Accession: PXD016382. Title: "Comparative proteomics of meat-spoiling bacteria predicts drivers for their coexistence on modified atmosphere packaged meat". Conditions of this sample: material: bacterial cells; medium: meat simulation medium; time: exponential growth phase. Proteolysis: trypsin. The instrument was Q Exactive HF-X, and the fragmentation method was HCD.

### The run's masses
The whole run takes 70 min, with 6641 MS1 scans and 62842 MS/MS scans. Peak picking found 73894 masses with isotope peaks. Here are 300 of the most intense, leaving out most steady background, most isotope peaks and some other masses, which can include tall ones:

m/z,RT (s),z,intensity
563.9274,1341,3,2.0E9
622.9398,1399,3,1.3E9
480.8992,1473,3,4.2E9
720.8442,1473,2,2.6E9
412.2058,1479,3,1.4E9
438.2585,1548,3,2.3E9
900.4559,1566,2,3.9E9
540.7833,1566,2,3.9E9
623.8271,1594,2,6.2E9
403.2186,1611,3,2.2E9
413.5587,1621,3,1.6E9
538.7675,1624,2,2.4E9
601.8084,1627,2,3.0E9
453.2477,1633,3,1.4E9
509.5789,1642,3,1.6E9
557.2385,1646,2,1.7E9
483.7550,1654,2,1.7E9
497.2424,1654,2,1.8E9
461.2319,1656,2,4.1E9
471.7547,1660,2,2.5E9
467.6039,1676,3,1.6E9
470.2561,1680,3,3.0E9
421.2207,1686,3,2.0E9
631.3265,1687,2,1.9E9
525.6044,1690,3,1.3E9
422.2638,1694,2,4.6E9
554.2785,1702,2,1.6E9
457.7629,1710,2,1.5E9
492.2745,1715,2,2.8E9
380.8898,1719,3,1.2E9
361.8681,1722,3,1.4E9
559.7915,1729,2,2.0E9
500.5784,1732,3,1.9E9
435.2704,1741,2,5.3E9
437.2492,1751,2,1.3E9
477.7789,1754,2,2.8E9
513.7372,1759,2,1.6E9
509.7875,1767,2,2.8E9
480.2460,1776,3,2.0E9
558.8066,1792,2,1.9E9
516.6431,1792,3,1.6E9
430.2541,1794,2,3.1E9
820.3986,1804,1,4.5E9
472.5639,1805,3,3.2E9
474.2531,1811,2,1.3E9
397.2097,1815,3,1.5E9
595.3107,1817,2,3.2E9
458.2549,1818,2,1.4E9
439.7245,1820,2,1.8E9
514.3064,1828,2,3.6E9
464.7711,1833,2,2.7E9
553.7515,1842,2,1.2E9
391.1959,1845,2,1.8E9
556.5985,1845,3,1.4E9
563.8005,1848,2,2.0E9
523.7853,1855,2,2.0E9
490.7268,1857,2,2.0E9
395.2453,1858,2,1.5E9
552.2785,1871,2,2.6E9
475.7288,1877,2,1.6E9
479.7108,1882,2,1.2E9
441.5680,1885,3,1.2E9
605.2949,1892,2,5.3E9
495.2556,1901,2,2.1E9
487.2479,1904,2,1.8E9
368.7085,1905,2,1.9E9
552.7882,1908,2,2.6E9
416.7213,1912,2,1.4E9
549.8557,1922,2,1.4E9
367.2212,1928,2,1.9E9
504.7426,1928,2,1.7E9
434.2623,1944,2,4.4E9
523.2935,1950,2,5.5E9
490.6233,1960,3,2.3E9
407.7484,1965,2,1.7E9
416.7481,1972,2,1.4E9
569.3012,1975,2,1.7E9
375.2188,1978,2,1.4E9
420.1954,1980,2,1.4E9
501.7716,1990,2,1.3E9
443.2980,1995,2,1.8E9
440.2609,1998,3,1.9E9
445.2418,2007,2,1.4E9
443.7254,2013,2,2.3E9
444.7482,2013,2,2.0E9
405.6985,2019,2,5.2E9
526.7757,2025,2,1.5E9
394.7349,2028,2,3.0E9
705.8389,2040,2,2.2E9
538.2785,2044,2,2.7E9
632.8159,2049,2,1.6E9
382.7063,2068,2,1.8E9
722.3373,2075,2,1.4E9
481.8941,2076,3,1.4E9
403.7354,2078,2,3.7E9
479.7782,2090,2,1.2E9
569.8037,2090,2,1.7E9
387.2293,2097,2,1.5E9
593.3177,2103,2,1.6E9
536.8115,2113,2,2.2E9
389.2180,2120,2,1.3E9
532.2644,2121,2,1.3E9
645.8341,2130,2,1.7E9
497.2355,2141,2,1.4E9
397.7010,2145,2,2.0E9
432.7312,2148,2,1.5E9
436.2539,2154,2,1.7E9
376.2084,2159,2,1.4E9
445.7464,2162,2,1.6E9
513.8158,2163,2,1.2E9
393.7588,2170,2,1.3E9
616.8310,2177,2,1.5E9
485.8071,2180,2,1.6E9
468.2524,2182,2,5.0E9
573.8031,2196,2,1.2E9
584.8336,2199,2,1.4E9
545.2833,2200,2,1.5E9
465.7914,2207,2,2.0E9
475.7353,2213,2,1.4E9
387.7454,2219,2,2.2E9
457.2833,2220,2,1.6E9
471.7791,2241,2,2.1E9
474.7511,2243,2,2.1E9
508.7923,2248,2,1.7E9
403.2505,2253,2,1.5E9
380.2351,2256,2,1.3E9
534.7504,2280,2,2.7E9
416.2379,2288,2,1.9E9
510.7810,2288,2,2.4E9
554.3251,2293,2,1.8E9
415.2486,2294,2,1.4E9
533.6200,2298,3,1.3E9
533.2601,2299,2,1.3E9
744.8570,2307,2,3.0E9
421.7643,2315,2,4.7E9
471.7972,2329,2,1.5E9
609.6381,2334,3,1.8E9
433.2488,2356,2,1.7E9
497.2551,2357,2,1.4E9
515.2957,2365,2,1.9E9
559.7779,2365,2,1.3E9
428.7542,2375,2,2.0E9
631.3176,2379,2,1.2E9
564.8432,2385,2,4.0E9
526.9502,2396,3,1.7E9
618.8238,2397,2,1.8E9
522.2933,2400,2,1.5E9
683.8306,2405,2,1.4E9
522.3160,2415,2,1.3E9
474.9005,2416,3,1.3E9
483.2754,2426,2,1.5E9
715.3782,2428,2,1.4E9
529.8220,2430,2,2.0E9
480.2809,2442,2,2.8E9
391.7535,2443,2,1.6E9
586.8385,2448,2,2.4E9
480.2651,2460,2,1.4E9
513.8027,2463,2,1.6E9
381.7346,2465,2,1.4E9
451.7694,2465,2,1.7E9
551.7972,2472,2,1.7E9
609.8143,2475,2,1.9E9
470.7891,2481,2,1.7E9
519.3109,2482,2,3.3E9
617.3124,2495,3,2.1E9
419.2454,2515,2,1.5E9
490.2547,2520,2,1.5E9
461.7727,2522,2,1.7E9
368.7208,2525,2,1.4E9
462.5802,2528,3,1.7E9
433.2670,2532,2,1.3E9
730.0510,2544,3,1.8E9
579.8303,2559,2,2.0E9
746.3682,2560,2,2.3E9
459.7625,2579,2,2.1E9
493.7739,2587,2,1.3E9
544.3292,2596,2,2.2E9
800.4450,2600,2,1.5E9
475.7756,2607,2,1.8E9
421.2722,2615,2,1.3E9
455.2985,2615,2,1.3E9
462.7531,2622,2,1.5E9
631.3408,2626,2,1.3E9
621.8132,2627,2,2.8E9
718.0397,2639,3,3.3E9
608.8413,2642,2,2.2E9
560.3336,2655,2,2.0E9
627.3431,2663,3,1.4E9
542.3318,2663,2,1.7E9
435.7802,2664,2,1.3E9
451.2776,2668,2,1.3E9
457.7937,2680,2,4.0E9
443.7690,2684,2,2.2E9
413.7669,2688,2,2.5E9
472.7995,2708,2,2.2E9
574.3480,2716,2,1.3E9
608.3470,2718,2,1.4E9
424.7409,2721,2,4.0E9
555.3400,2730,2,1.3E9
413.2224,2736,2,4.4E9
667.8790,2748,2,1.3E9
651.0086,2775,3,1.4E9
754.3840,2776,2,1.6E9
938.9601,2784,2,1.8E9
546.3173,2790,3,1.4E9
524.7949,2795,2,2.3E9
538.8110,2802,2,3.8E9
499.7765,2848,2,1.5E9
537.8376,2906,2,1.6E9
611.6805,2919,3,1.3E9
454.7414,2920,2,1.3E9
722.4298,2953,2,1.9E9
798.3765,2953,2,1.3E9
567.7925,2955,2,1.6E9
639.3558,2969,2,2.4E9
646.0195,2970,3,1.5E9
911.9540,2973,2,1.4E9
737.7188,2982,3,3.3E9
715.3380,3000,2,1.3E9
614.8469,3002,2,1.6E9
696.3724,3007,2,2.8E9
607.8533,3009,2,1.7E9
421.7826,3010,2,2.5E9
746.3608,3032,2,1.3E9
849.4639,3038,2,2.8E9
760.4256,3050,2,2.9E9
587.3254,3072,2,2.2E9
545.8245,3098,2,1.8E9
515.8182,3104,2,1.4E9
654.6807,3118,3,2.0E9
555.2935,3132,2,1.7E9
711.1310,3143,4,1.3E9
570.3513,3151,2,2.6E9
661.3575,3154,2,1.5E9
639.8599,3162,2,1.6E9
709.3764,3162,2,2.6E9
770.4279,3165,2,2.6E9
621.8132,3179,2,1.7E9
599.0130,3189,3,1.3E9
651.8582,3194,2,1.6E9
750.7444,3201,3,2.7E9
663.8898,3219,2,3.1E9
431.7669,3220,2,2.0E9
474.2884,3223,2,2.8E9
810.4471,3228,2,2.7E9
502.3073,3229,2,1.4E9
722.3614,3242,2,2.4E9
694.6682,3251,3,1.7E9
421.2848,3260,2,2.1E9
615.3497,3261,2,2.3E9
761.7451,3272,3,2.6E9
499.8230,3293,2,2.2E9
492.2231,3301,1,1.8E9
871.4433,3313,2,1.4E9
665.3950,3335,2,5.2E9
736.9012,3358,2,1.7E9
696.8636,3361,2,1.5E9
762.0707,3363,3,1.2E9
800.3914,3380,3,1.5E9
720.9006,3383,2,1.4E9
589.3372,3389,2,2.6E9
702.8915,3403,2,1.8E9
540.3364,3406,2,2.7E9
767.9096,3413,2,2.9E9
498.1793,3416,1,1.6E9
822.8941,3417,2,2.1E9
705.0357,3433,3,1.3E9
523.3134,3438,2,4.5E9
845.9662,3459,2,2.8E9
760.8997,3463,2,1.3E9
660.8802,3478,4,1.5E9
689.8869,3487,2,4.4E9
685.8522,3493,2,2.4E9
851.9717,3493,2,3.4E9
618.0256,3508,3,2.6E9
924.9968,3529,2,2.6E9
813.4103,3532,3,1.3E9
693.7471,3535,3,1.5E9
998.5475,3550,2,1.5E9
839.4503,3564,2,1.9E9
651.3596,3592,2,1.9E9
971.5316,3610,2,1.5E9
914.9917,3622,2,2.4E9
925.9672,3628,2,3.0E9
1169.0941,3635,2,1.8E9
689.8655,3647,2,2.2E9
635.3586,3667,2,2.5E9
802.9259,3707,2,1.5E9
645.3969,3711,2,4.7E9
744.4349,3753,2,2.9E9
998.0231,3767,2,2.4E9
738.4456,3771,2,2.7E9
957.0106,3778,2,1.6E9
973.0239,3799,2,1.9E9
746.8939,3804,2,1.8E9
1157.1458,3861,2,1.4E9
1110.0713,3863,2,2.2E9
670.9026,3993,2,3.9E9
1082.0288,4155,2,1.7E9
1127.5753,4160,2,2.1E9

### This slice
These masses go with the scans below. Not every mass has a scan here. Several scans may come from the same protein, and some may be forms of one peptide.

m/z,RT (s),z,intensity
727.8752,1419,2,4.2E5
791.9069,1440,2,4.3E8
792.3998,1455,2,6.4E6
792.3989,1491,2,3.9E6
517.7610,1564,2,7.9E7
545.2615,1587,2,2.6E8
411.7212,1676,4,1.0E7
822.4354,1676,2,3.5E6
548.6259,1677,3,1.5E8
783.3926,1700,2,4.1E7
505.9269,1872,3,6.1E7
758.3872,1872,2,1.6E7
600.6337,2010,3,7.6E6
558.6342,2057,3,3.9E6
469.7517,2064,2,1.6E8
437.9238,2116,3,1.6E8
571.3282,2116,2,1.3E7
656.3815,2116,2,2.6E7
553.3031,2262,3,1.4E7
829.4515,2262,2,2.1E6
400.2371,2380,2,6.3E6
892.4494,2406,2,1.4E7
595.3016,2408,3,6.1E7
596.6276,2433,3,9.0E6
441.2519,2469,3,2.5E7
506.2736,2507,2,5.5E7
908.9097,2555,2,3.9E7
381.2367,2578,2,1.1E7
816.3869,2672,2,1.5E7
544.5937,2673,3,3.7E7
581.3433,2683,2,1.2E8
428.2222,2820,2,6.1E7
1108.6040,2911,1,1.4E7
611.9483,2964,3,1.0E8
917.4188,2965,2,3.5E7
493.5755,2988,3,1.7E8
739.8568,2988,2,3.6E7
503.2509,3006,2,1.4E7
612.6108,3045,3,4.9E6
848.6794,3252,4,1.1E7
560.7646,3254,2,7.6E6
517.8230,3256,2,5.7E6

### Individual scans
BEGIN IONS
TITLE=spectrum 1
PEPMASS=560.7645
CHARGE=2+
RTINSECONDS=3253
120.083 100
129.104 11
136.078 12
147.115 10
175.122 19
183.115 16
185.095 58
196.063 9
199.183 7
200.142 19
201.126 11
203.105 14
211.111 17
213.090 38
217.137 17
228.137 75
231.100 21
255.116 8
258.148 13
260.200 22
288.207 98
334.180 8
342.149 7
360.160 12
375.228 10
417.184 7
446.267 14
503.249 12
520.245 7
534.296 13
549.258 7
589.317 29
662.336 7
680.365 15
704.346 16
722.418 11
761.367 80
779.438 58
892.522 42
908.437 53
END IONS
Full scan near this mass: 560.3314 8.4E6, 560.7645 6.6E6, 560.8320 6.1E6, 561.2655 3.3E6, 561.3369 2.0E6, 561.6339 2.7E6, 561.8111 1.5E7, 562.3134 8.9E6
Call: DPFGDWDIR 99%
Protein: Cell division protein FtsZ (ftsZ, A0AAW9K2R4)
Peak annotations: 120.083 [immonium F] | 175.122 [y1] | 185.095 [a2] | 213.090 [b2] | 288.207 [y2] | 342.149 [b3-H2O] | 360.160 [b3] | 417.184 [b4] | 503.249 [y8++] | 589.317 [y4] | 704.346 [y5] | 761.367 [y6] | 908.437 [y7]

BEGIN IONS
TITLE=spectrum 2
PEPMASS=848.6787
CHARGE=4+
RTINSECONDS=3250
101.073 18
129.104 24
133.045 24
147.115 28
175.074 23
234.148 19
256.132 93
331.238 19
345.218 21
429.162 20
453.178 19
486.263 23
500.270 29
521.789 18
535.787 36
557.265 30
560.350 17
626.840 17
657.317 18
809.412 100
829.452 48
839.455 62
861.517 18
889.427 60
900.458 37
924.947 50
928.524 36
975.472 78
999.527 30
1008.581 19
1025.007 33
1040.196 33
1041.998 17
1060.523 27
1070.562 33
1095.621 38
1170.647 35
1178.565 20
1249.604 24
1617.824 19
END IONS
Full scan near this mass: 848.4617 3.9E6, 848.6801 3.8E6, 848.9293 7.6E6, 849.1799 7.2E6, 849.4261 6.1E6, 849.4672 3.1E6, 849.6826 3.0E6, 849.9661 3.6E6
Call: NSAPSEDKPFVVAVTAC[+57.0215]PTGIAHTYMAEDALK via the M+1 peak 90%
Protein: Fructose-specific PTS transporter subunit EIIC (RAK27_05935, A0AAW9K4L0)
Peak annotations: 129.104 [y1-H2O] | 133.045 [immonium C(cam)] | 147.115 [y1] | 256.132 [int SAP] | 331.238 [y3] | 557.265 [int PSEDK] | 809.412 [y15++] | 889.427 [y16++] | 924.947 [y17++] | 975.472 [y18++] | 1025.007 [y19++] | 1040.196 [y29+++] | 1060.523 [y20++] | 1178.565 [y10] | 1249.604 [y11] | 1617.824 [y15]

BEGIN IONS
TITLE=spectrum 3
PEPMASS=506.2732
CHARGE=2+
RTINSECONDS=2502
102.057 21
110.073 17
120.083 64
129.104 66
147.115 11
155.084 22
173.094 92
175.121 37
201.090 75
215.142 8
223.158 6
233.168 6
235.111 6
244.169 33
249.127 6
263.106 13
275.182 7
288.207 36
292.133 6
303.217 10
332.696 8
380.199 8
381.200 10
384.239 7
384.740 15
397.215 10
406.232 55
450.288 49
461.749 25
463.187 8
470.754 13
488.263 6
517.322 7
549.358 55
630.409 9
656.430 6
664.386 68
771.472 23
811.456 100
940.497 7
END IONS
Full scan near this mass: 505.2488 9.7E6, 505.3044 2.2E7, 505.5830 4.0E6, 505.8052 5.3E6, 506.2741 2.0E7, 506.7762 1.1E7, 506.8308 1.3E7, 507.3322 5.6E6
Call: AEFDVFKR 99%
Protein: Cell division protein FtsZ (ftsZ, A0AAW9K2R4)
Peak annotations: 102.057 [immonium E] | 120.083 [immonium F] | 173.094 [a2] | 175.121 [y1] | 201.090 [b2] | 235.111 [int FD-CO] | 263.106 [int FD] | 275.182 [y4++] | 303.217 [y2] | 332.696 [y5++] | 406.232 [y6++] | 450.288 [y3] | 461.749 [y7-H2O++] | 463.187 [b4] | 470.754 [y7++] | 549.358 [y4] | 664.386 [y5] | 811.456 [y6] | 940.497 [y7]

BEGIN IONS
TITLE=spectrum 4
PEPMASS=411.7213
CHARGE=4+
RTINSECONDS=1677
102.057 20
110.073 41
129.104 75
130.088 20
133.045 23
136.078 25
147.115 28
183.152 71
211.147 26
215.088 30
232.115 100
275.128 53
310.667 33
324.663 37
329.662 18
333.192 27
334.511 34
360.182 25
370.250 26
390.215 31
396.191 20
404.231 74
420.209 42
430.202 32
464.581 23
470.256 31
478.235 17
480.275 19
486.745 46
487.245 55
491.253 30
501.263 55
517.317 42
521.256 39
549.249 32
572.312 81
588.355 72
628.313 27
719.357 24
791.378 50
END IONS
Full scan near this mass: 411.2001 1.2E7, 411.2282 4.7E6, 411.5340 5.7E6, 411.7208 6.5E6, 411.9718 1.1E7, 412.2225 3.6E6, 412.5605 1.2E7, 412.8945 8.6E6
Call: KAVASDAPIYHASGEK 99%
Protein: Fructose-specific PTS transporter subunit EIIC (RAK27_05935, A0AAW9K4L0)
Peak annotations: 102.057 [immonium E] | 110.073 [immonium H] | 129.104 [y1-H2O] | 130.088 [y1-NH3] | 136.078 [immonium Y] | 147.115 [y1] | 334.511 [y9+++] | 370.250 [b4] | 396.191 [y7++] | 491.253 [y5] | 501.263 [y9++] | 572.312 [b6] | 628.313 [y6] | 791.378 [y7]

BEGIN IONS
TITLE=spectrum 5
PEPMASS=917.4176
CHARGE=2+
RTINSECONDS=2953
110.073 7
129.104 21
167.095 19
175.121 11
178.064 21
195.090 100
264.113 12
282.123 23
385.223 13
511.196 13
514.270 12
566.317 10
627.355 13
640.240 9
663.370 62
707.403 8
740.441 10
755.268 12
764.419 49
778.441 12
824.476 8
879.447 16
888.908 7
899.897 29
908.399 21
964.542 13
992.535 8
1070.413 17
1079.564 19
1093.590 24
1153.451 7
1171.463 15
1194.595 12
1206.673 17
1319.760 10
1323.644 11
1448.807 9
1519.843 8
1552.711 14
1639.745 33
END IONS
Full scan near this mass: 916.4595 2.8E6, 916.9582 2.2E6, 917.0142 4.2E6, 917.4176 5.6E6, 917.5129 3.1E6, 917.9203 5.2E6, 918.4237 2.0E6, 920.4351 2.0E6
Call: GHSNDEDSLDTPPFFR 99%
Protein: Cell division protein FtsZ (ftsZ, A0AAW9K2R4)
Peak annotations: 110.073 [immonium H] | 167.095 [a2] | 175.121 [y1] | 195.090 [b2] | 264.113 [b3-H2O] | 282.123 [b3] | 511.196 [b5] | 566.317 [y4] | 640.240 [b6] | 663.370 [y5] | 755.268 [b7] | 764.419 [y6] | 879.447 [y7] | 888.908 [y15++] | 992.535 [y8] | 1070.413 [b10] | 1079.564 [y9] | 1153.451 [b11-H2O] | 1171.463 [b11] | 1194.595 [y10] | 1323.644 [y11] | 1552.711 [y13] | 1639.745 [y14]
Likely interfering peptide: ANKAELIESVATSTGLTK [z=2] - 385.223 [b4] | 514.270 [b5] | 627.355 [b6] | 707.403 [y7] | 740.441 [b7] | 778.441 [y8] | 964.542 [y10] | 1093.590 [y11] | 1206.673 [y12] | 1319.760 [y13] | 1448.807 [y14] | 1519.843 [y15]

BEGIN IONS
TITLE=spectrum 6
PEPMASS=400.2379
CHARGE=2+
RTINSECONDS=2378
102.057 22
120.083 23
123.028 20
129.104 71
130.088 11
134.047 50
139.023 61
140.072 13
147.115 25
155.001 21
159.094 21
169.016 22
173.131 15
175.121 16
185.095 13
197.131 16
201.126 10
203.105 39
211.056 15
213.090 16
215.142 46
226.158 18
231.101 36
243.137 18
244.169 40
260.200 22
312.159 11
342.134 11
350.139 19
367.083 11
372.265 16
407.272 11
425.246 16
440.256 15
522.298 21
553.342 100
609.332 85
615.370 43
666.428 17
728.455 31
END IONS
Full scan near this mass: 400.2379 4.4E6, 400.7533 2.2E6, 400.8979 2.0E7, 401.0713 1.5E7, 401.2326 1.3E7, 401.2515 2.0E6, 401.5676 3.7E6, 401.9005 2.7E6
Call: KPVDLID 95%
Protein: Fructose-specific PTS transporter subunit EIIC (RAK27_05935, A0AAW9K4L0)
Peak annotations: 134.047 [y1] | 226.158 [b2] | 440.256 [b4] | 553.342 [b5] | 666.428 [b6]

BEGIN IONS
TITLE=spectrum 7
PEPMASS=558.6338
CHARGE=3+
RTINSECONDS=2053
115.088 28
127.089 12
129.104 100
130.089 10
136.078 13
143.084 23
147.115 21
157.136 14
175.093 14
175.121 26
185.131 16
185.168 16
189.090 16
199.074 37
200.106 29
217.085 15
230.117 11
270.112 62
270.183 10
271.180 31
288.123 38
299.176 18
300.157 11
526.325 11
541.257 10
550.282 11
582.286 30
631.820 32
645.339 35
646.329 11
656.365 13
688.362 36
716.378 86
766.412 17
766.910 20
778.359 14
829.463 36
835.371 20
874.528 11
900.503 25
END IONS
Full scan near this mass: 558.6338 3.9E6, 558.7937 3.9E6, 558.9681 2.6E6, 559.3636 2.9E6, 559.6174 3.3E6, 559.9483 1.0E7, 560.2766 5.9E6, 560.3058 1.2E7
Call: AAGVIVAADKNVEM[+15.9949]NR 90%
Protein: Fructose-specific PTS transporter subunit EIIC (RAK27_05935, A0AAW9K4L0)
Peak annotations: 115.088 [a2] | 143.084 [b2] | 175.121 [y1] | 200.106 [b3] | 270.183 [int GVI] | 271.180 [a4] | 299.176 [b4] | 550.282 [y10-CH4SO++] | 582.286 [y10++] | 631.820 [y11++] | 656.365 [y12-CH4SO++] | 688.362 [y12++] | 766.412 [y14++] | 766.910 [y14++ 13C] | 778.359 [y6]
Likely interfering peptide: DTALANENIR [z=2] - 217.085 [b2] | 288.123 [b3] | 645.339 [y5] | 716.378 [y6] | 829.463 [y7] | 900.503 [y8]

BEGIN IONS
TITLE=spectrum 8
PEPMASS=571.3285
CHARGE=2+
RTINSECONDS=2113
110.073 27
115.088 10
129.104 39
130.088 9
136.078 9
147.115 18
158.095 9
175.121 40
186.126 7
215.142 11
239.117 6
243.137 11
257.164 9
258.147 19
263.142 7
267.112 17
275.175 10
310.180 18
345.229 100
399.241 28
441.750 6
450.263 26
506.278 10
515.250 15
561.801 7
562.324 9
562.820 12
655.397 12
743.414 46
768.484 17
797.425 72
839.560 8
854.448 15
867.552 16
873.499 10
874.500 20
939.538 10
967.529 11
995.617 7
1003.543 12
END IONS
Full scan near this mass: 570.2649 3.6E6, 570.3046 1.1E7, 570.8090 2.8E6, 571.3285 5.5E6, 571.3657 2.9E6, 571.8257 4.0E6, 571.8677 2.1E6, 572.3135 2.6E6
Call: LERPVSDGIR 99%
Protein: Fructose-specific PTS transporter subunit EIIC (RAK27_05935, A0AAW9K4L0)
Peak annotations: 158.095 [y1-NH3] | 175.121 [y1] | 215.142 [a2] | 243.137 [b2] | 345.229 [y3] | 399.241 [b3] | 441.750 [y8-NH3++] | 450.263 [y8++] | 562.324 [prec-H2O++] | 743.414 [y7] | 797.425 [b7] | 854.448 [b8] | 939.538 [a9] | 967.529 [b9]

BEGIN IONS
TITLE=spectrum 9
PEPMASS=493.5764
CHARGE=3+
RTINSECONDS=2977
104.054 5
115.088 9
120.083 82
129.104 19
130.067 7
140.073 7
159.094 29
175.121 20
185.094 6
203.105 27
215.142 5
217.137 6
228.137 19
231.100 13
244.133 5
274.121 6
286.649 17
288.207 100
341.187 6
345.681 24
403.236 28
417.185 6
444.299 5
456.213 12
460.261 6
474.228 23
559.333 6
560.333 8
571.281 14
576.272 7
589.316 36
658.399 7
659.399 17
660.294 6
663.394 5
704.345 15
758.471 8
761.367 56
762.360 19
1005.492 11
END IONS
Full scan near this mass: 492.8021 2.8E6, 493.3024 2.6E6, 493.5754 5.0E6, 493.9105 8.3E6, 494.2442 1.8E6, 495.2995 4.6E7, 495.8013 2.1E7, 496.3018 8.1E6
Relative to scan 1, the neutral mass is about 358.19 Da heavier. Recurring here: that scan's y1, y2, y4, y5 and y6. Shifted by that mass: scan 1's b2 to 571.281 (b5 here).
Call: TEKDPFGDWDIR 99%
Protein: Cell division protein FtsZ (ftsZ, A0AAW9K2R4)
Peak annotations: 120.083 [immonium F] | 159.094 [immonium W] | 175.121 [y1] | 203.105 [a2] | 231.100 [b2] | 244.133 [int KD] | 286.649 [y4-NH3++] | 288.207 [y2] | 341.187 [b3-H2O] | 403.236 [y3] | 417.185 [int DPFG] | 456.213 [b4-H2O] | 474.228 [b4] | 571.281 [b5] | 589.316 [y4] | 704.345 [y5] | 761.367 [y6] | 1005.492 [y8]

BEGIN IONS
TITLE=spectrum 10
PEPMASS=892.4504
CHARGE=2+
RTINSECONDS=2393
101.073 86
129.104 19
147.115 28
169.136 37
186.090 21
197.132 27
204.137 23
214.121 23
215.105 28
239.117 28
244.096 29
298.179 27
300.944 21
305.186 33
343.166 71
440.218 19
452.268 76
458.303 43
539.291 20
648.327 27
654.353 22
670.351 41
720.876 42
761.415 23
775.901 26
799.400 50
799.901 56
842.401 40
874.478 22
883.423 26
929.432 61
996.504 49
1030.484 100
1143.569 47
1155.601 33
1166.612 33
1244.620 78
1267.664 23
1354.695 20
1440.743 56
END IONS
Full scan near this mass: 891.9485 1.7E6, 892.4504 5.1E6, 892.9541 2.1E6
Call: EAQTSTGLGDGIAMPHAK 90%
Protein: Fructose-specific PTS transporter subunit EIIC (RAK27_05935, A0AAW9K4L0)
Peak annotations: 101.073 [immonium Q] | 129.104 [y1-H2O] | 147.115 [y1] | 452.268 [y4] | 654.353 [y6] | 996.504 [y10] | 1166.612 [y12] | 1267.664 [y13] | 1354.695 [y14]

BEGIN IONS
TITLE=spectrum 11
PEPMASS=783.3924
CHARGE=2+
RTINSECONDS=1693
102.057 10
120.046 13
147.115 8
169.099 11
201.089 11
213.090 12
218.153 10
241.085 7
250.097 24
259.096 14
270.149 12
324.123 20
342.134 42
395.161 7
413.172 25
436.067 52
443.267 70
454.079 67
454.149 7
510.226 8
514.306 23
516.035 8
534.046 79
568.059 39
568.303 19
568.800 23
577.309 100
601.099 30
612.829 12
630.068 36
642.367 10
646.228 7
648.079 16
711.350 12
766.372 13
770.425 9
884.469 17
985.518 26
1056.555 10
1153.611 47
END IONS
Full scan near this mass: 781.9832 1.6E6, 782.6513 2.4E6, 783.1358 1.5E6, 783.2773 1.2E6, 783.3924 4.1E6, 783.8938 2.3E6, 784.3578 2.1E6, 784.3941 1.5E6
Call: [-17.0265]-QTEAPATNQQAPQAK 99%
Protein: Cell division protein FtsZ (ftsZ, A0AAW9K2R4)
Peak annotations: 102.057 [immonium E] | 147.115 [y1] | 169.099 [int AP] | 201.089 [int EA] | 213.090 [b2] | 218.153 [y2] | 270.149 [int PAT] | 324.123 [b3-H2O] | 342.134 [b3] | 395.161 [b4-H2O] | 413.172 [b4] | 443.267 [y4] | 510.226 [b5] | 514.306 [y5] | 568.303 [y11-H2O++] | 568.800 [y11-NH3++] | 577.309 [y11++] | 612.829 [y12++] | 642.367 [y6] | 770.425 [y7] | 884.469 [y8] | 985.518 [y9] | 1056.555 [y10] | 1153.611 [y11]

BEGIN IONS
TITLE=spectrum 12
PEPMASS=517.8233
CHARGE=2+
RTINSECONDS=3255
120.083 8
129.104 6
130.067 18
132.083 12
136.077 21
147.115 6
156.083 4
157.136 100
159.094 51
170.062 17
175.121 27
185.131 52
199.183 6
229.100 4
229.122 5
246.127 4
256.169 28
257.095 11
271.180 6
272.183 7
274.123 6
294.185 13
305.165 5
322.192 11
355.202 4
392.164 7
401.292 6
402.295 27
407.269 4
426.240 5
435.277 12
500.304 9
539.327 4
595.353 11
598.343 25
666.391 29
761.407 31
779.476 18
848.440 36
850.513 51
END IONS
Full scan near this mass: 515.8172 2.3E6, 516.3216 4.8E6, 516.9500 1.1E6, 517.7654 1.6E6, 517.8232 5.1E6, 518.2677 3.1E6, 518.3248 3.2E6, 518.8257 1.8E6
Call: AIALASTIFK 99%
Protein: Fructose-specific PTS transporter subunit EIIC (RAK27_05935, A0AAW9K4L0)
Peak annotations: 120.083 [immonium F] | 129.104 [y1-H2O] | 147.115 [y1] | 157.136 [a2] | 185.131 [b2] | 256.169 [b3] | 294.185 [y2] | 407.269 [y3] | 595.353 [y5] | 666.391 [y6] | 779.476 [y7] | 850.513 [y8]

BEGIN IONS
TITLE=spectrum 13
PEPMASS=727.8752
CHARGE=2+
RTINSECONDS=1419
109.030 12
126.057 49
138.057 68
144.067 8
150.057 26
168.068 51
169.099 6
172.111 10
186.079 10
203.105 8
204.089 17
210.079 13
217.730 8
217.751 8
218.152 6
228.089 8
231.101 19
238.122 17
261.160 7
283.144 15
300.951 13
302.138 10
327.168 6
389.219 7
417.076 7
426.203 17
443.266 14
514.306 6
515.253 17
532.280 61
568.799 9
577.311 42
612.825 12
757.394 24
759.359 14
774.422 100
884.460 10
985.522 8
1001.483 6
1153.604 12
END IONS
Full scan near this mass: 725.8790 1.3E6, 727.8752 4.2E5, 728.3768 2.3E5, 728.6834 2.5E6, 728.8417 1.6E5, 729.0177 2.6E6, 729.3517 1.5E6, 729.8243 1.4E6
Relative to scan 11, this peptide measures about 111.03 Da lighter. Recurring here: scan 11's y2, y4, y5, y8, y9, y11, y11++ and y12++. Moved by the same mass: scan 11's b3 to 231.101 (b2 here), b4 to 302.138 (b3 here).
Call: TEAPATNQQAPQAK 99%
Protein: Cell division protein FtsZ (ftsZ, A0AAW9K2R4)
Peak annotations: 203.105 [a2] | 218.152 [y2] | 231.101 [b2] | 302.138 [b3] | 443.266 [y4] | 514.306 [y5] | 568.799 [y11-NH3++] | 577.311 [y11++] | 612.825 [y12++] | 884.460 [y8] | 985.522 [y9] | 1153.604 [y11]

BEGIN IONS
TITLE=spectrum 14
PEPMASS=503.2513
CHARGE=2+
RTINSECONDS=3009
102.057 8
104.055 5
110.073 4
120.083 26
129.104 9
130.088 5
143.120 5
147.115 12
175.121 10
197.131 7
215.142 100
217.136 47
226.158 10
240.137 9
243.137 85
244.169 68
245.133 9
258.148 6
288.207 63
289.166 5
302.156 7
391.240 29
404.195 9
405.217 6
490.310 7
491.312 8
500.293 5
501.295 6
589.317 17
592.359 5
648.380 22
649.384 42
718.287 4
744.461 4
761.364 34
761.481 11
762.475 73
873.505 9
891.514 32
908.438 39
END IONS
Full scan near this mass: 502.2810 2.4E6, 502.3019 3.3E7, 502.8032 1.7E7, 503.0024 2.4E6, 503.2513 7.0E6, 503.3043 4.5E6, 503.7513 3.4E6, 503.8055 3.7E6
Against scan 1, the neutral mass is about 115.03 Da lighter. Shared peaks include scan 1's y1, y2, y4, y6 and y7. Moved by the same mass: that scan's b3 to 245.133 (b2 here), b4 to 302.156 (b3 here).
Call: PFGDWDIR 99%
Protein: Cell division protein FtsZ (ftsZ, A0AAW9K2R4)
Peak annotations: 120.083 [immonium F] | 175.121 [y1] | 217.136 [a2] | 245.133 [b2] | 288.207 [y2] | 302.156 [b3] | 589.317 [y4] | 718.287 [b6] | 761.364 [y6] | 908.438 [y7]

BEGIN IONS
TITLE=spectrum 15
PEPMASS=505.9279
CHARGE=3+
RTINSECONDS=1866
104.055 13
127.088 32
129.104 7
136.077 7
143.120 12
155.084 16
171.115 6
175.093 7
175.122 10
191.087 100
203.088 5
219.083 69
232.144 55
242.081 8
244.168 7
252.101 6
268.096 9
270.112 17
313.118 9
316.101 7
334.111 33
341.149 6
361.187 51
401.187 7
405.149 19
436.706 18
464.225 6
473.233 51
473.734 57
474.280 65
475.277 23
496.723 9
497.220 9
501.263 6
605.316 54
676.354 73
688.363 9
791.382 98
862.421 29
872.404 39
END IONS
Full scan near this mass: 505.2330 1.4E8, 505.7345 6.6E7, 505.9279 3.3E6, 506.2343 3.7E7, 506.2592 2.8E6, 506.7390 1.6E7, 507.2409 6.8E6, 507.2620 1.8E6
Call: AVASDAPIYHASGEK 60% / something unlisted 40%
Protein: Fructose-specific PTS transporter subunit EIIC (RAK27_05935, A0AAW9K4L0), if the peptide is right
Peak annotations: 136.077 [immonium Y] | 143.120 [a2] | 171.115 [b2] | 473.233 [y5-H2O] | 501.263 [y9++] | 791.382 [y7]

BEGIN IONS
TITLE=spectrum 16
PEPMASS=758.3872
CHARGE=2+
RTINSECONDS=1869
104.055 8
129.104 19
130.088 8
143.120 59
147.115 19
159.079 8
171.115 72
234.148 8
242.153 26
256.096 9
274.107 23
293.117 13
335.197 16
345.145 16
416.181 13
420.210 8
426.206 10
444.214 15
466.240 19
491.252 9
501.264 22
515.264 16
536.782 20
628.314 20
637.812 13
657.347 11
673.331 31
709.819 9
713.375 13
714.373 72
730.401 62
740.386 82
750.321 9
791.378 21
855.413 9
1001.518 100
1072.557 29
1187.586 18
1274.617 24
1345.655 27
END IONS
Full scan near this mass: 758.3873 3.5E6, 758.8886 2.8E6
Compared with scan 4, this peptide measures about 128.10 Da lighter. Recurring here: that scan's y1, y5, y6, y7 and y9++. Shifted by that mass: scan 4's b4 to 242.153 (b3 here), b6 to 444.214 (b5 here).
Call: AVASDAPIYHASGEK 99%
Protein: Fructose-specific PTS transporter subunit EIIC (RAK27_05935, A0AAW9K4L0)
Peak annotations: 129.104 [y1-H2O] | 130.088 [y1-NH3] | 143.120 [a2] | 147.115 [y1] | 159.079 [int AS] | 171.115 [b2] | 242.153 [b3] | 256.096 [int ASD-H2O] | 274.107 [int ASD] | 345.145 [int ASDA] | 420.210 [y4] | 426.206 [b5-H2O] | 444.214 [b5] | 491.252 [y5] | 501.264 [y9++] | 536.782 [y10++] | 628.314 [y6] | 637.812 [y12++] | 673.331 [y13++] | 791.378 [y7] | 1001.518 [y9] | 1072.557 [y10] | 1187.586 [y11] | 1274.617 [y12] | 1345.655 [y13]

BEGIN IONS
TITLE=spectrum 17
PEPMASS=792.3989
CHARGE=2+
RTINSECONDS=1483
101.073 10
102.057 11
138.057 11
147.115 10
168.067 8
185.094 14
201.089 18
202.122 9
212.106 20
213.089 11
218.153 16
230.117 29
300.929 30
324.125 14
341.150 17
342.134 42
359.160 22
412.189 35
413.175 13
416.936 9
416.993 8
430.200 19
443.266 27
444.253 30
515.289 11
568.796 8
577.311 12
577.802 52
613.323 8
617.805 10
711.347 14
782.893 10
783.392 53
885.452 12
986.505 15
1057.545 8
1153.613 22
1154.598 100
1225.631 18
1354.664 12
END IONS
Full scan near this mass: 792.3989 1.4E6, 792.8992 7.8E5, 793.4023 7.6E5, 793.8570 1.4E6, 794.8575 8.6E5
Call: QTEAPATNQQAPQ[+0.9840]AK 85% / QTEAPATN[+0.9840]QQAPQAK 5%
Protein: Cell division protein FtsZ (ftsZ, A0AAW9K2R4)
Peak annotations, assuming the first: 101.073 [a1] | 102.057 [immonium E] | 147.115 [y1] | 201.089 [int EA] | 202.122 [a2] | 212.106 [b2-H2O] | 213.089 [b2-NH3] | 218.153 [y2] | 230.117 [b2] | 341.150 [b3-H2O] | 342.134 [b3-NH3] | 359.160 [b3] | 412.189 [b4-H2O] | 413.175 [b4-NH3] | 430.200 [b4] | 444.253 [y4] | 515.289 [y5] | 568.796 [y11-H2O++] | 577.802 [y11++] | 613.323 [y12++] | 783.392 [prec-H2O++] | 885.452 [y8] | 986.505 [y9] | 1057.545 [y10] | 1154.598 [y11] | 1225.631 [y12]

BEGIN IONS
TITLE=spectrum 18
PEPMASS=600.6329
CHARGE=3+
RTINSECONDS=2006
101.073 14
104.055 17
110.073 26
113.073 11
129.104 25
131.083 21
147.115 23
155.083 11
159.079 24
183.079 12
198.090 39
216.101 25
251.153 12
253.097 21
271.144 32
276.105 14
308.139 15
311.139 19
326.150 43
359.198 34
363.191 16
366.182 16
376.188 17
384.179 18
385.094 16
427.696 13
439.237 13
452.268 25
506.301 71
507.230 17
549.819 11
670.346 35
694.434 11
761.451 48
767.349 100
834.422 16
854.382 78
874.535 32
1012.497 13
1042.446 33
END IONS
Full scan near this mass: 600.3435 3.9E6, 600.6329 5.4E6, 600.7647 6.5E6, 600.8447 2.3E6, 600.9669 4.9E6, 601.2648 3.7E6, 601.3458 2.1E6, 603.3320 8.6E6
Relative to scan 10, the neutral mass is about 15.99 Da heavier. The peaks in common include scan 10's y1 and y4. Moved by the same mass: scan 10's y6 to 670.346, y10 to 1012.497.
Call: EAQTSTGLGDGIAM[+15.9949]PHAK 60% / something unlisted 40%
Protein: Fructose-specific PTS transporter subunit EIIC (RAK27_05935, A0AAW9K4L0), if the peptide is right
Peak annotations: 104.055 [immonium M] | 110.073 [immonium H] | 147.115 [y1] | 183.079 [b2-H2O] | 311.139 [b3-H2O] | 452.268 [y4] | 670.346 [y6] | 1012.497 [y10]

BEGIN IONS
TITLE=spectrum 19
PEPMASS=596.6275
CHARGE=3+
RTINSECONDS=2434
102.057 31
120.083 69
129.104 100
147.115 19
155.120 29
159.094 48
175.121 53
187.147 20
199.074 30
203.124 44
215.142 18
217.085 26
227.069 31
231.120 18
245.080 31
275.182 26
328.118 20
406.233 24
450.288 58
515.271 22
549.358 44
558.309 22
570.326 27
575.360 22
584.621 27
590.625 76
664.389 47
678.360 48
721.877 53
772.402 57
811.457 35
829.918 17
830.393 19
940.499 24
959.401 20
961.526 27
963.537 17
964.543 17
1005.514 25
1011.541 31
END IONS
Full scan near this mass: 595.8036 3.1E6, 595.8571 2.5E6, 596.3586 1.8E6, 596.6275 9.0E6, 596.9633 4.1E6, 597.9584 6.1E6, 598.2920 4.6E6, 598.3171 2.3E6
Relative to scan 3, the neutral mass is about 776.33 Da heavier. The peaks in common include that scan's y1, y3, y4, y4++, y5, y6, y6++ and y7.
Call: EDTSSEKAEFDVFKR 99%
Protein: Cell division protein FtsZ (ftsZ, A0AAW9K2R4)
Peak annotations: 102.057 [a1] | 120.083 [immonium F] | 175.121 [y1] | 217.085 [a2] | 227.069 [b2-H2O] | 245.080 [b2] | 275.182 [y4++] | 328.118 [b3-H2O] | 406.233 [y6++] | 450.288 [y3] | 515.271 [y13+++] | 549.358 [y4] | 570.326 [y9++] | 590.625 [prec-H2O+++] | 664.389 [y5] | 678.360 [y11++] | 721.877 [y12++] | 772.402 [y13++] | 811.457 [y6] | 829.918 [y14++] | 940.499 [y7] | 959.401 [b9-H2O] | 1011.541 [y8]

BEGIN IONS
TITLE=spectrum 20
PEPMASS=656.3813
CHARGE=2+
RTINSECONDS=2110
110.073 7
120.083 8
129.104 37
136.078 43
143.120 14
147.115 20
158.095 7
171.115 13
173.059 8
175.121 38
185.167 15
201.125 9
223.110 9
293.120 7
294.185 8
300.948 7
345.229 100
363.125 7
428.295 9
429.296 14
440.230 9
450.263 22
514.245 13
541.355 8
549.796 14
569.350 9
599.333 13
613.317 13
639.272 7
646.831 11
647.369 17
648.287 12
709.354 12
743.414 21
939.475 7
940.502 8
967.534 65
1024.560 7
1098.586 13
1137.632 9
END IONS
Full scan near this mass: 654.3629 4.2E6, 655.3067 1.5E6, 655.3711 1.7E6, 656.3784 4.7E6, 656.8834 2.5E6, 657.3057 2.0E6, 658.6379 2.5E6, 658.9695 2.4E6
Relative to scan 8, the neutral mass is about 170.11 Da heavier. The two peak together, so the shorter may have broken off the longer in the ion source. Shared peaks include that scan's y1, y3, y7 and y8++. Shifted by that mass: scan 8's b3 to 569.350 (b5 here), b7 to 967.534 (b9 here), b8 to 1024.560 (b10 here), b9 to 1137.632 (b11 here).
Call: AVLERPVSDGIR 99%
Protein: Fructose-specific PTS transporter subunit EIIC (RAK27_05935, A0AAW9K4L0)
Peak annotations: 143.120 [a2] | 158.095 [y1-NH3] | 171.115 [b2] | 173.059 [int DG] | 175.121 [y1] | 345.229 [y3] | 450.263 [y8++] | 541.355 [a5] | 569.350 [b5] | 743.414 [y7] | 967.534 [b9] | 1024.560 [b10] | 1137.632 [b11]

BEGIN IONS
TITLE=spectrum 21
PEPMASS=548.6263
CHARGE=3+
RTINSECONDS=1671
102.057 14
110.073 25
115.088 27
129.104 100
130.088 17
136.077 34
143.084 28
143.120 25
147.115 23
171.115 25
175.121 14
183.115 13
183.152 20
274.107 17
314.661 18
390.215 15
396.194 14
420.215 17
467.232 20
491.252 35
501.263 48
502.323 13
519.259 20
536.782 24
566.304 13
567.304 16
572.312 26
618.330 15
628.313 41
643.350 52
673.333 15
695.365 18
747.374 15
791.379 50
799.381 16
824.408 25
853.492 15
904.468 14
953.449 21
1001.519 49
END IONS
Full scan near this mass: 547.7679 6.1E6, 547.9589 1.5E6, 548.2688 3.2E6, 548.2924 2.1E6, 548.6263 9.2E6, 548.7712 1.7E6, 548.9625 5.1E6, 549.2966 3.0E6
The same neutral mass as scan 4, in a different charge state and at about the same time. The peaks in common include scan 4's b6, y1, y5, y6, y7, y7++ and y9++.
Call: KAVASDAPIYHASGEK 99%
Protein: Fructose-specific PTS transporter subunit EIIC (RAK27_05935, A0AAW9K4L0)
Peak annotations: 102.057 [immonium E] | 110.073 [immonium H] | 129.104 [y1-H2O] | 130.088 [y1-NH3] | 136.077 [immonium Y] | 143.120 [int AV-CO] | 147.115 [y1] | 171.115 [int AV] | 183.115 [b2-NH3] | 274.107 [int ASD] | 314.661 [y6++] | 396.194 [y7++] | 420.215 [y4] | 491.252 [y5] | 501.263 [y9++] | 536.782 [y10++] | 572.312 [b6] | 628.313 [y6] | 643.350 [b7] | 673.333 [y13++] | 791.379 [y7] | 853.492 [b9] | 904.468 [y8] | 1001.519 [y9]

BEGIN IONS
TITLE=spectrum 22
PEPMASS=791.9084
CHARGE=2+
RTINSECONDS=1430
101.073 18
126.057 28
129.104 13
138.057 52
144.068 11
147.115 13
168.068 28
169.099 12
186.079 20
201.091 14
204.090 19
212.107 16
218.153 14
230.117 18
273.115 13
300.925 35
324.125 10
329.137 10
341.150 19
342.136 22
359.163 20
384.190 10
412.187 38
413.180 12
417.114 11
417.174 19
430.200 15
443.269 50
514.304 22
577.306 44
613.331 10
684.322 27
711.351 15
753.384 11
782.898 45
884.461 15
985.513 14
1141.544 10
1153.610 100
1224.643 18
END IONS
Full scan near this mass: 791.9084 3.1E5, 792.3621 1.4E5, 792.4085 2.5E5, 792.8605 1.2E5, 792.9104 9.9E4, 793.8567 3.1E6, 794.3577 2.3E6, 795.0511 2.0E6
Compared with scan 17, the neutral mass is about 0.98 Da lighter. Shared peaks include that scan's b2, b3, b4, y1 and y2. Shifted by that mass: scan 17's y4 to 443.269, y5 to 514.304, y8 to 884.461, y9 to 985.513, y11 to 1153.610.
Call: QTEAPATNQQAPQAK 99%
Protein: Cell division protein FtsZ (ftsZ, A0AAW9K2R4)
Peak annotations: 101.073 [a1] | 129.104 [y1-H2O] | 147.115 [y1] | 169.099 [int AP] | 201.091 [int EA] | 212.107 [b2-H2O] | 218.153 [y2] | 230.117 [b2] | 341.150 [b3-H2O] | 342.136 [b3-NH3] | 359.163 [b3] | 384.190 [int PATN] | 412.187 [b4-H2O] | 413.180 [b4-NH3] | 430.200 [b4] | 443.269 [y4] | 514.304 [y5] | 577.306 [y11++] | 753.384 [y7-NH3] | 782.898 [prec-H2O++] | 884.461 [y8] | 985.513 [y9] | 1153.610 [y11] | 1224.643 [y12]

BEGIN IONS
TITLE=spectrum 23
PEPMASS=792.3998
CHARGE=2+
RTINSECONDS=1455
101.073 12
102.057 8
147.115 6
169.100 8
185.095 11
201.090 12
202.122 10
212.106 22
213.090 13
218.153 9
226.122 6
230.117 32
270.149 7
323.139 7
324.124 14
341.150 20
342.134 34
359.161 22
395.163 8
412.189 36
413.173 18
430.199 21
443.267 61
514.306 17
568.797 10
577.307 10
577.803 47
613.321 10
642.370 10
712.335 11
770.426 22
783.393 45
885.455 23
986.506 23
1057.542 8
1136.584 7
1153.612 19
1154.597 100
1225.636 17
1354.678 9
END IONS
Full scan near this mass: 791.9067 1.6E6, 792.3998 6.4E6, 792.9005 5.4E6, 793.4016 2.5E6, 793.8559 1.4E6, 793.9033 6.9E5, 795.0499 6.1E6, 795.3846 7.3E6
The same precursor as scan 17 and at about the same time. A modification may sit on another residue here, which would move the fragments between the two sites. Recurring here: that scan's y2, y8, y9, y10, y11, y11++, y12 and y12++.
Call: QTEAPATN[+0.9840]QQAPQAK 98%
Protein: Cell division protein FtsZ (ftsZ, A0AAW9K2R4)
Peak annotations: 101.073 [a1] | 102.057 [immonium E] | 147.115 [y1] | 169.100 [int AP] | 201.090 [int EA] | 202.122 [a2] | 212.106 [b2-H2O] | 213.090 [b2-NH3] | 218.153 [y2] | 226.122 [int PQ] | 230.117 [b2] | 270.149 [int PAT] | 341.150 [b3-H2O] | 342.134 [b3-NH3] | 359.161 [b3] | 412.189 [b4-H2O] | 413.173 [b4-NH3] | 430.199 [b4] | 443.267 [y4] | 514.306 [y5] | 568.797 [y11-H2O++] | 577.803 [y11++] | 613.321 [y12++] | 642.370 [y6] | 770.426 [y7] | 783.393 [prec-H2O++] | 885.455 [y8] | 986.506 [y9] | 1057.542 [y10] | 1136.584 [y11-H2O] | 1154.597 [y11] | 1225.636 [y12] | 1354.678 [y13]

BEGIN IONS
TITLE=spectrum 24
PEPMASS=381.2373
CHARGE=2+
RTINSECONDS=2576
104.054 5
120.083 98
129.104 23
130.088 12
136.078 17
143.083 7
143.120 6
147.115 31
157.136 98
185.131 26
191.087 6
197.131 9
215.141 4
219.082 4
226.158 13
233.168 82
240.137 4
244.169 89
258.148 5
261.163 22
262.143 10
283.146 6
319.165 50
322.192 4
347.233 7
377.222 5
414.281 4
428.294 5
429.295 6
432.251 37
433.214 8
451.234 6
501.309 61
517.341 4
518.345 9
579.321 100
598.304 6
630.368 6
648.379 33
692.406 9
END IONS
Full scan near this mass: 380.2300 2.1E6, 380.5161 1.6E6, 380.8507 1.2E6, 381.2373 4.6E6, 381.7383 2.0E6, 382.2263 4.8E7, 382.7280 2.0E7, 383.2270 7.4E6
Call: LFSGLPK 75% / something unlisted 25%
Protein: Fructose-specific PTS transporter subunit EIIC (RAK27_05935, A0AAW9K4L0), if the peptide is right
Peak annotations: 120.083 [immonium F] | 129.104 [y1-H2O] | 130.088 [y1-NH3] | 147.115 [y1] | 226.158 [y2-H2O] | 233.168 [a2] | 240.137 [int SGL-H2O] | 244.169 [y2] | 258.148 [int SGL] | 261.163 [b2] | 414.281 [y4] | 501.309 [y5] | 630.368 [y6-H2O] | 648.379 [y6]
Likely interfering peptide: ALFLGDK [z=2] - 185.131 [b2] | 262.143 [y2] | 319.165 [y3] | 432.251 [y4] | 579.321 [y5] | 692.406 [y6]

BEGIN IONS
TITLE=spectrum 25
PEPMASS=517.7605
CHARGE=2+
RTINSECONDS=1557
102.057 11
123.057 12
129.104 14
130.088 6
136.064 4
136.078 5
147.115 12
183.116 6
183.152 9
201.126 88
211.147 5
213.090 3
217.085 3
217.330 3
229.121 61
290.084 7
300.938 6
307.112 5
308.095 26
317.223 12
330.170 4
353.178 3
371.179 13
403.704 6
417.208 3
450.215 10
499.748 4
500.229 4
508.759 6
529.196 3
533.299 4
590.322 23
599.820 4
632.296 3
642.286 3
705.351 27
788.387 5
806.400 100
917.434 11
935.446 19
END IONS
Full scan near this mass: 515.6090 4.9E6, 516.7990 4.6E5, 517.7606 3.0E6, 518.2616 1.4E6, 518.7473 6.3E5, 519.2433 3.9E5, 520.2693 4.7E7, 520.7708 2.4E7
Call: VETN[+0.9840]GSEGIK 99%
Protein: Fructose-specific PTS transporter subunit EIIC (RAK27_05935, A0AAW9K4L0)
Peak annotations: 102.057 [immonium E] | 129.104 [y1-H2O] | 130.088 [y1-NH3] | 147.115 [y1] | 201.126 [a2] | 217.085 [int TN[+0.9840]] | 229.121 [b2] | 317.223 [y3] | 330.170 [b3] | 353.178 [y7++] | 403.704 [y8++] | 508.759 [prec-H2O++] | 533.299 [y5] | 590.322 [y6] | 705.351 [y7] | 788.387 [y8-H2O] | 806.400 [y8] | 917.434 [y9-H2O] | 935.446 [y9]

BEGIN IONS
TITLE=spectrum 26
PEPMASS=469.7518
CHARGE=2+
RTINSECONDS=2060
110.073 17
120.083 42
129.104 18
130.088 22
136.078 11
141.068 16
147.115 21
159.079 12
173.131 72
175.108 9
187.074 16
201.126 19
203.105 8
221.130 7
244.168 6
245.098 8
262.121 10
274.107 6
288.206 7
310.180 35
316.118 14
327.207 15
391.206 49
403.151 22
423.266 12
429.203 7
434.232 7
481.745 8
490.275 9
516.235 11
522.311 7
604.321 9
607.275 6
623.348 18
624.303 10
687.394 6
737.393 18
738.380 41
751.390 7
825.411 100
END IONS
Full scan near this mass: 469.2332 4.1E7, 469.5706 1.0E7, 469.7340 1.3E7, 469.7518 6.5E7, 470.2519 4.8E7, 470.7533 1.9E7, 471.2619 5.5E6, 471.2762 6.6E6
Call: ISN[+0.9840]AEIYK 99%
Protein: Fructose-specific PTS transporter subunit EIIC (RAK27_05935, A0AAW9K4L0)
Peak annotations: 129.104 [y1-H2O] | 130.088 [y1-NH3] | 136.078 [immonium Y] | 147.115 [y1] | 159.079 [int N[+0.9840]A-CO] | 173.131 [a2] | 187.074 [int N[+0.9840]A] | 201.126 [b2] | 274.107 [int SN[+0.9840]A] | 310.180 [y2] | 316.118 [int N[+0.9840]AE] | 403.151 [int SN[+0.9840]AE] | 423.266 [y3] | 429.203 [int N[+0.9840]AEI] | 516.235 [b5] | 623.348 [y5] | 738.380 [y6] | 825.411 [y7]

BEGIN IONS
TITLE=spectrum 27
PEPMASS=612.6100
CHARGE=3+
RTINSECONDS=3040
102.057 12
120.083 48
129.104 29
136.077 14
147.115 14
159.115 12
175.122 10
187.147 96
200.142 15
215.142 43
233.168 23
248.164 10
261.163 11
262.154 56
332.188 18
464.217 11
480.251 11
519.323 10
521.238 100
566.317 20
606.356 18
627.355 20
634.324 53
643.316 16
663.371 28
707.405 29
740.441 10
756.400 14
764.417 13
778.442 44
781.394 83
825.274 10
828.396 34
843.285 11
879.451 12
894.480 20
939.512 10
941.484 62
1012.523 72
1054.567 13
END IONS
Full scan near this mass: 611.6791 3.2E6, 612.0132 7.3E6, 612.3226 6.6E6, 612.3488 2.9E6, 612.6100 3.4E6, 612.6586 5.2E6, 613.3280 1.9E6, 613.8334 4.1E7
Call: GHSN[+0.9840]DEDSLDTPPFFR via the M+1 peak 85% / something unlisted 15%
Protein: Cell division protein FtsZ (ftsZ, A0AAW9K2R4)
Peak annotations: 102.057 [immonium E] | 120.083 [immonium F] | 175.122 [y1] | 332.188 [y5++] | 566.317 [y4] | 663.371 [y5] | 764.417 [y6] | 825.274 [b8-H2O] | 843.285 [b8] | 879.451 [y7]

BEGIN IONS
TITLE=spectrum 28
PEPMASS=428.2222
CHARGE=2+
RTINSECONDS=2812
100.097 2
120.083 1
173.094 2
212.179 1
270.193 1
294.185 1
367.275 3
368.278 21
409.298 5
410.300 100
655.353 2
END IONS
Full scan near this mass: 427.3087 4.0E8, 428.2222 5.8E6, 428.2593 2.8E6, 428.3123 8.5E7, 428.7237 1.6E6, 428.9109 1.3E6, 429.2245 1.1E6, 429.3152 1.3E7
Call: AEFDVFK 90%
Protein: Cell division protein FtsZ (ftsZ, A0AAW9K2R4)
Peak annotations: 120.083 [immonium F] | 173.094 [a2] | 294.185 [y2] | 655.353 [y5]

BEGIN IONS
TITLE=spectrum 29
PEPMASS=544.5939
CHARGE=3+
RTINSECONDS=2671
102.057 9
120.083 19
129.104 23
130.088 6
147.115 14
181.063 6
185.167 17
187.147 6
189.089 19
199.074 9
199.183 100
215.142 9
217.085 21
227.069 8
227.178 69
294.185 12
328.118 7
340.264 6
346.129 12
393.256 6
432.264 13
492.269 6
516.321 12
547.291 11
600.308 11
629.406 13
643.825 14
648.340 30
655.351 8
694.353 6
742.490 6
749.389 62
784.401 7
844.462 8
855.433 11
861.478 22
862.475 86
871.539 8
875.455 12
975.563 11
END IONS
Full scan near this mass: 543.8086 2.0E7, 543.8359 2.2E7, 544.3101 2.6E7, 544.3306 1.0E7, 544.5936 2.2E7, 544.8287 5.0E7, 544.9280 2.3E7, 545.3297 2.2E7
Compared with scan 19, the neutral mass is about 156.10 Da lighter. Shifted by that mass: that scan's y3 to 294.185 (y2 here), y4 to 393.256 (y3 here), y6 to 655.351 (y5 here), y7 to 784.401 (y6 here), y8 to 855.433 (y7 here).
Call: EDTSSEKAEFDVFK 99%
Protein: Cell division protein FtsZ (ftsZ, A0AAW9K2R4)
Peak annotations: 102.057 [a1] | 120.083 [immonium F] | 129.104 [y1-H2O] | 130.088 [y1-NH3] | 147.115 [y1] | 217.085 [a2] | 227.069 [b2-H2O] | 294.185 [y2] | 328.118 [b3-H2O] | 346.129 [b3] | 393.256 [y3] | 492.269 [y8++] | 600.308 [y10++] | 643.825 [y11++] | 655.351 [y5] | 694.353 [y12++] | 784.401 [y6] | 855.433 [y7]

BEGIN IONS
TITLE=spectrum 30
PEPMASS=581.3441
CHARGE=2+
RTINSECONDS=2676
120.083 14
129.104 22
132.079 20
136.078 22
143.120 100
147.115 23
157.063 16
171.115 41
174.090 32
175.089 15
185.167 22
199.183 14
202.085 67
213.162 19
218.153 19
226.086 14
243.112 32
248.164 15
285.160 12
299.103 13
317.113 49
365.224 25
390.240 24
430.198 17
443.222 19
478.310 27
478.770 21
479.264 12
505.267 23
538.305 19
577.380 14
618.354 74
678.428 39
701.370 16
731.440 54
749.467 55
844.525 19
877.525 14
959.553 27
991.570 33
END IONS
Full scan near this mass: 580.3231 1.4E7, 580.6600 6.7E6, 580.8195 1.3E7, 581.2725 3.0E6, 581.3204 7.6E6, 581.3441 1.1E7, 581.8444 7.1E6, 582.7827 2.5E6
Call: AVNQATVLFAK 99%
Protein: Fructose-specific PTS transporter subunit EIIC (RAK27_05935, A0AAW9K4L0)
Peak annotations: 120.083 [immonium F] | 129.104 [y1-H2O] | 143.120 [a2] | 147.115 [y1] | 171.115 [b2] | 185.167 [int VL-CO] | 213.162 [int VL] | 218.153 [y2] | 243.112 [int NQ] | 285.160 [b3] | 365.224 [y3] | 478.310 [y4] | 577.380 [y5] | 678.428 [y6] | 749.467 [y7] | 877.525 [y8] | 991.570 [y9]

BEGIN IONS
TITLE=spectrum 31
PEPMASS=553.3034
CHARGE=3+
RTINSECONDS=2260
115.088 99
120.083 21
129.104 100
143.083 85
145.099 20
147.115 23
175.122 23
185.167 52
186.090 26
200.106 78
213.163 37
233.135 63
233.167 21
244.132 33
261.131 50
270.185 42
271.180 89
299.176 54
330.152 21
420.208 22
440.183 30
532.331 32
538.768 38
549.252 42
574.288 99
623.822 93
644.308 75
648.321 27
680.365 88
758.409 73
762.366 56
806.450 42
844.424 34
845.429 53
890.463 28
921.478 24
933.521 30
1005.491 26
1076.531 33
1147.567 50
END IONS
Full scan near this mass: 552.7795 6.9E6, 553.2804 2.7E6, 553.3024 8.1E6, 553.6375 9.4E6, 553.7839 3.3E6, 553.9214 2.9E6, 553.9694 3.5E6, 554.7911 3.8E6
Relative to scan 7, this peptide measures about 15.99 Da lighter. Shared peaks include scan 7's b2, b3, b4 and y1. Moved by the same mass, divided by the ion's charge: that scan's y6 to 762.366, y10++ to 574.288, y11++ to 623.822, y12++ to 680.365, y14++ to 758.409.
Call: AAGVIVAADKNVEMNR 99%
Protein: Fructose-specific PTS transporter subunit EIIC (RAK27_05935, A0AAW9K4L0)
Peak annotations: 115.088 [a2] | 143.083 [b2] | 175.122 [y1] | 185.167 [int VI-CO] | 200.106 [b3] | 213.163 [int VI] | 244.132 [int DK] | 270.185 [int GVI] | 271.180 [a4] | 299.176 [b4] | 420.208 [y3] | 538.768 [y9++] | 549.252 [y4] | 574.288 [y10++] | 623.822 [y11++] | 648.321 [y5] | 680.365 [y12++] | 758.409 [y14++] | 762.366 [y6] | 890.463 [y7] | 1005.491 [y8] | 1076.531 [y9] | 1147.567 [y10]

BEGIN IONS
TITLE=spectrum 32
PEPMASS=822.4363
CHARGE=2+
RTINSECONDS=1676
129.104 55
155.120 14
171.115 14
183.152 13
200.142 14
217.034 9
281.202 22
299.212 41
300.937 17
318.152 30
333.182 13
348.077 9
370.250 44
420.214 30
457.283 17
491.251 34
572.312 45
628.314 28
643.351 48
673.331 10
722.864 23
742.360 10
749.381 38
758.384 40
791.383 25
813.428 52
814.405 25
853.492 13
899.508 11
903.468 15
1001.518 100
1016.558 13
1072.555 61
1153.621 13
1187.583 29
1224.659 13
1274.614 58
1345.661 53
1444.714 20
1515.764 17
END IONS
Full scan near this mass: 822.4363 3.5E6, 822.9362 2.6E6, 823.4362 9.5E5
The same neutral mass as scan 21, in a different charge state and at about the same time. The peaks in common include scan 21's b7, b9, y4, y5, y6, y7, y9 and y13++.
Call: KAVASDAPIYHASGEK 99%
Protein: Fructose-specific PTS transporter subunit EIIC (RAK27_05935, A0AAW9K4L0)
Peak annotations: 129.104 [y1-H2O] | 171.115 [int AV] | 200.142 [b2] | 281.202 [b3-H2O] | 299.212 [b3] | 333.182 [y3] | 370.250 [b4] | 420.214 [y4] | 457.283 [b5] | 491.251 [y5] | 572.312 [b6] | 628.314 [y6] | 643.351 [b7] | 673.331 [y13++] | 722.864 [y14++] | 749.381 [b15++] | 758.384 [y15++] | 791.383 [y7] | 813.428 [prec-H2O++] | 853.492 [b9] | 1001.518 [y9] | 1016.558 [b10] | 1072.555 [y10] | 1153.621 [b11] | 1187.583 [y11] | 1224.659 [b12] | 1274.614 [y12] | 1345.661 [y13] | 1444.714 [y14] | 1515.764 [y15]

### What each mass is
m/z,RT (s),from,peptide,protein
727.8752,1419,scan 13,TEAPATNQQAPQAK,ftsZ
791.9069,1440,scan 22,QTEAPATNQQAPQAK,ftsZ
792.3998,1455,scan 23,QTEAPATN[+0.9840]QQAPQAK,ftsZ
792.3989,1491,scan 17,QTEAPATNQQAPQ[+0.9840]AK (site uncertain),ftsZ
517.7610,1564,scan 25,VETN[+0.9840]GSEGIK,Fructose-specific PTS transporter subunit EIIC (A0AAW9K4L0)
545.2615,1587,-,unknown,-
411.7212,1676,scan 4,KAVASDAPIYHASGEK,Fructose-specific PTS transporter subunit EIIC (A0AAW9K4L0)
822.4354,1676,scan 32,KAVASDAPIYHASGEK,Fructose-specific PTS transporter subunit EIIC (A0AAW9K4L0)
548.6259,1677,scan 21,KAVASDAPIYHASGEK,Fructose-specific PTS transporter subunit EIIC (A0AAW9K4L0)
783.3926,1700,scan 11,[-17.0265]-QTEAPATNQQAPQAK,ftsZ
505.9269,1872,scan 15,AVASDAPIYHASGEK (uncertain),"Fructose-specific PTS transporter subunit EIIC (A0AAW9K4L0), if the peptide is right"
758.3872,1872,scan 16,AVASDAPIYHASGEK,Fructose-specific PTS transporter subunit EIIC (A0AAW9K4L0)
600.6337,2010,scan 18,EAQTSTGLGDGIAM[+15.9949]PHAK (uncertain),"Fructose-specific PTS transporter subunit EIIC (A0AAW9K4L0), if the peptide is right"
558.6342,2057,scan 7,AAGVIVAADKNVEM[+15.9949]NR,Fructose-specific PTS transporter subunit EIIC (A0AAW9K4L0)
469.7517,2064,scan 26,ISN[+0.9840]AEIYK,Fructose-specific PTS transporter subunit EIIC (A0AAW9K4L0)
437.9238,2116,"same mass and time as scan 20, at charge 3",AVLERPVSDGIR,Fructose-specific PTS transporter subunit EIIC (A0AAW9K4L0)
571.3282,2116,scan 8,LERPVSDGIR,Fructose-specific PTS transporter subunit EIIC (A0AAW9K4L0)
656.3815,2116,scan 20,AVLERPVSDGIR,Fructose-specific PTS transporter subunit EIIC (A0AAW9K4L0)
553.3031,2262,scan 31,AAGVIVAADKNVEMNR,Fructose-specific PTS transporter subunit EIIC (A0AAW9K4L0)
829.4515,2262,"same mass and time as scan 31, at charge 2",AAGVIVAADKNVEMNR,Fructose-specific PTS transporter subunit EIIC (A0AAW9K4L0)
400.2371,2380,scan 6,KPVDLID,Fructose-specific PTS transporter subunit EIIC (A0AAW9K4L0)
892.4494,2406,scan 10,EAQTSTGLGDGIAMPHAK,Fructose-specific PTS transporter subunit EIIC (A0AAW9K4L0)
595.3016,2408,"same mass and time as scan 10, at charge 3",EAQTSTGLGDGIAMPHAK,Fructose-specific PTS transporter subunit EIIC (A0AAW9K4L0)
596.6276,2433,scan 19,EDTSSEKAEFDVFKR,ftsZ
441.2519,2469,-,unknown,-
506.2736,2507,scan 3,AEFDVFKR,ftsZ
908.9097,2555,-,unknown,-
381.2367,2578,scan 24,LFSGLPK (uncertain),"Fructose-specific PTS transporter subunit EIIC (A0AAW9K4L0), if the peptide is right"
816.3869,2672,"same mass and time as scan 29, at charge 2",EDTSSEKAEFDVFK,ftsZ
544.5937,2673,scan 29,EDTSSEKAEFDVFK,ftsZ
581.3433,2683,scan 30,AVNQATVLFAK,Fructose-specific PTS transporter subunit EIIC (A0AAW9K4L0)
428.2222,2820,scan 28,AEFDVFK,ftsZ
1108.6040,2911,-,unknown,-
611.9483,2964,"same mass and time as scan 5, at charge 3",GHSNDEDSLDTPPFFR,ftsZ
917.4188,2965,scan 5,GHSNDEDSLDTPPFFR,ftsZ
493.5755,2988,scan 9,TEKDPFGDWDIR,ftsZ
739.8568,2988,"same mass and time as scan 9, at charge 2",TEKDPFGDWDIR,ftsZ
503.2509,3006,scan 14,PFGDWDIR,ftsZ
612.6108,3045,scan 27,GHSN[+0.9840]DEDSLDTPPFFR via the M+1 peak,ftsZ
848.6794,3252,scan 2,NSAPSEDKPFVVAVTAC[+57.0215]PTGIAHTYMAEDALK via the M+1 peak,Fructose-specific PTS transporter subunit EIIC (A0AAW9K4L0)
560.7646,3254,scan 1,DPFGDWDIR,ftsZ
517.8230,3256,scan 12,AIALASTIFK,Fructose-specific PTS transporter subunit EIIC (A0AAW9K4L0)

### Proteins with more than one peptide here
- Scans 1, 3, 5, 9, 11, 13, 14, 17, 19, 22, 23, 27, 28 and 29: 10 peptides of Cell division protein FtsZ (ftsZ, A0AAW9K2R4). These scans cover residues 344-370, 384-398 and 405-420 of its 424 residues.
- Scans 2, 4, 6, 7, 8, 10, 12, 16, 20, 21, 25, 26, 30, 31 and 32: 12 peptides of Fructose-specific PTS transporter subunit EIIC (RAK27_05935, A0AAW9K4L0). These scans cover residues 38-45, 52-69, 72-82, 166-197, 209-218, 229-244, 249-260, 268-283, 516-525 and 623-629 of its 629 residues. Scans 15, 18 and 24 may belong here too.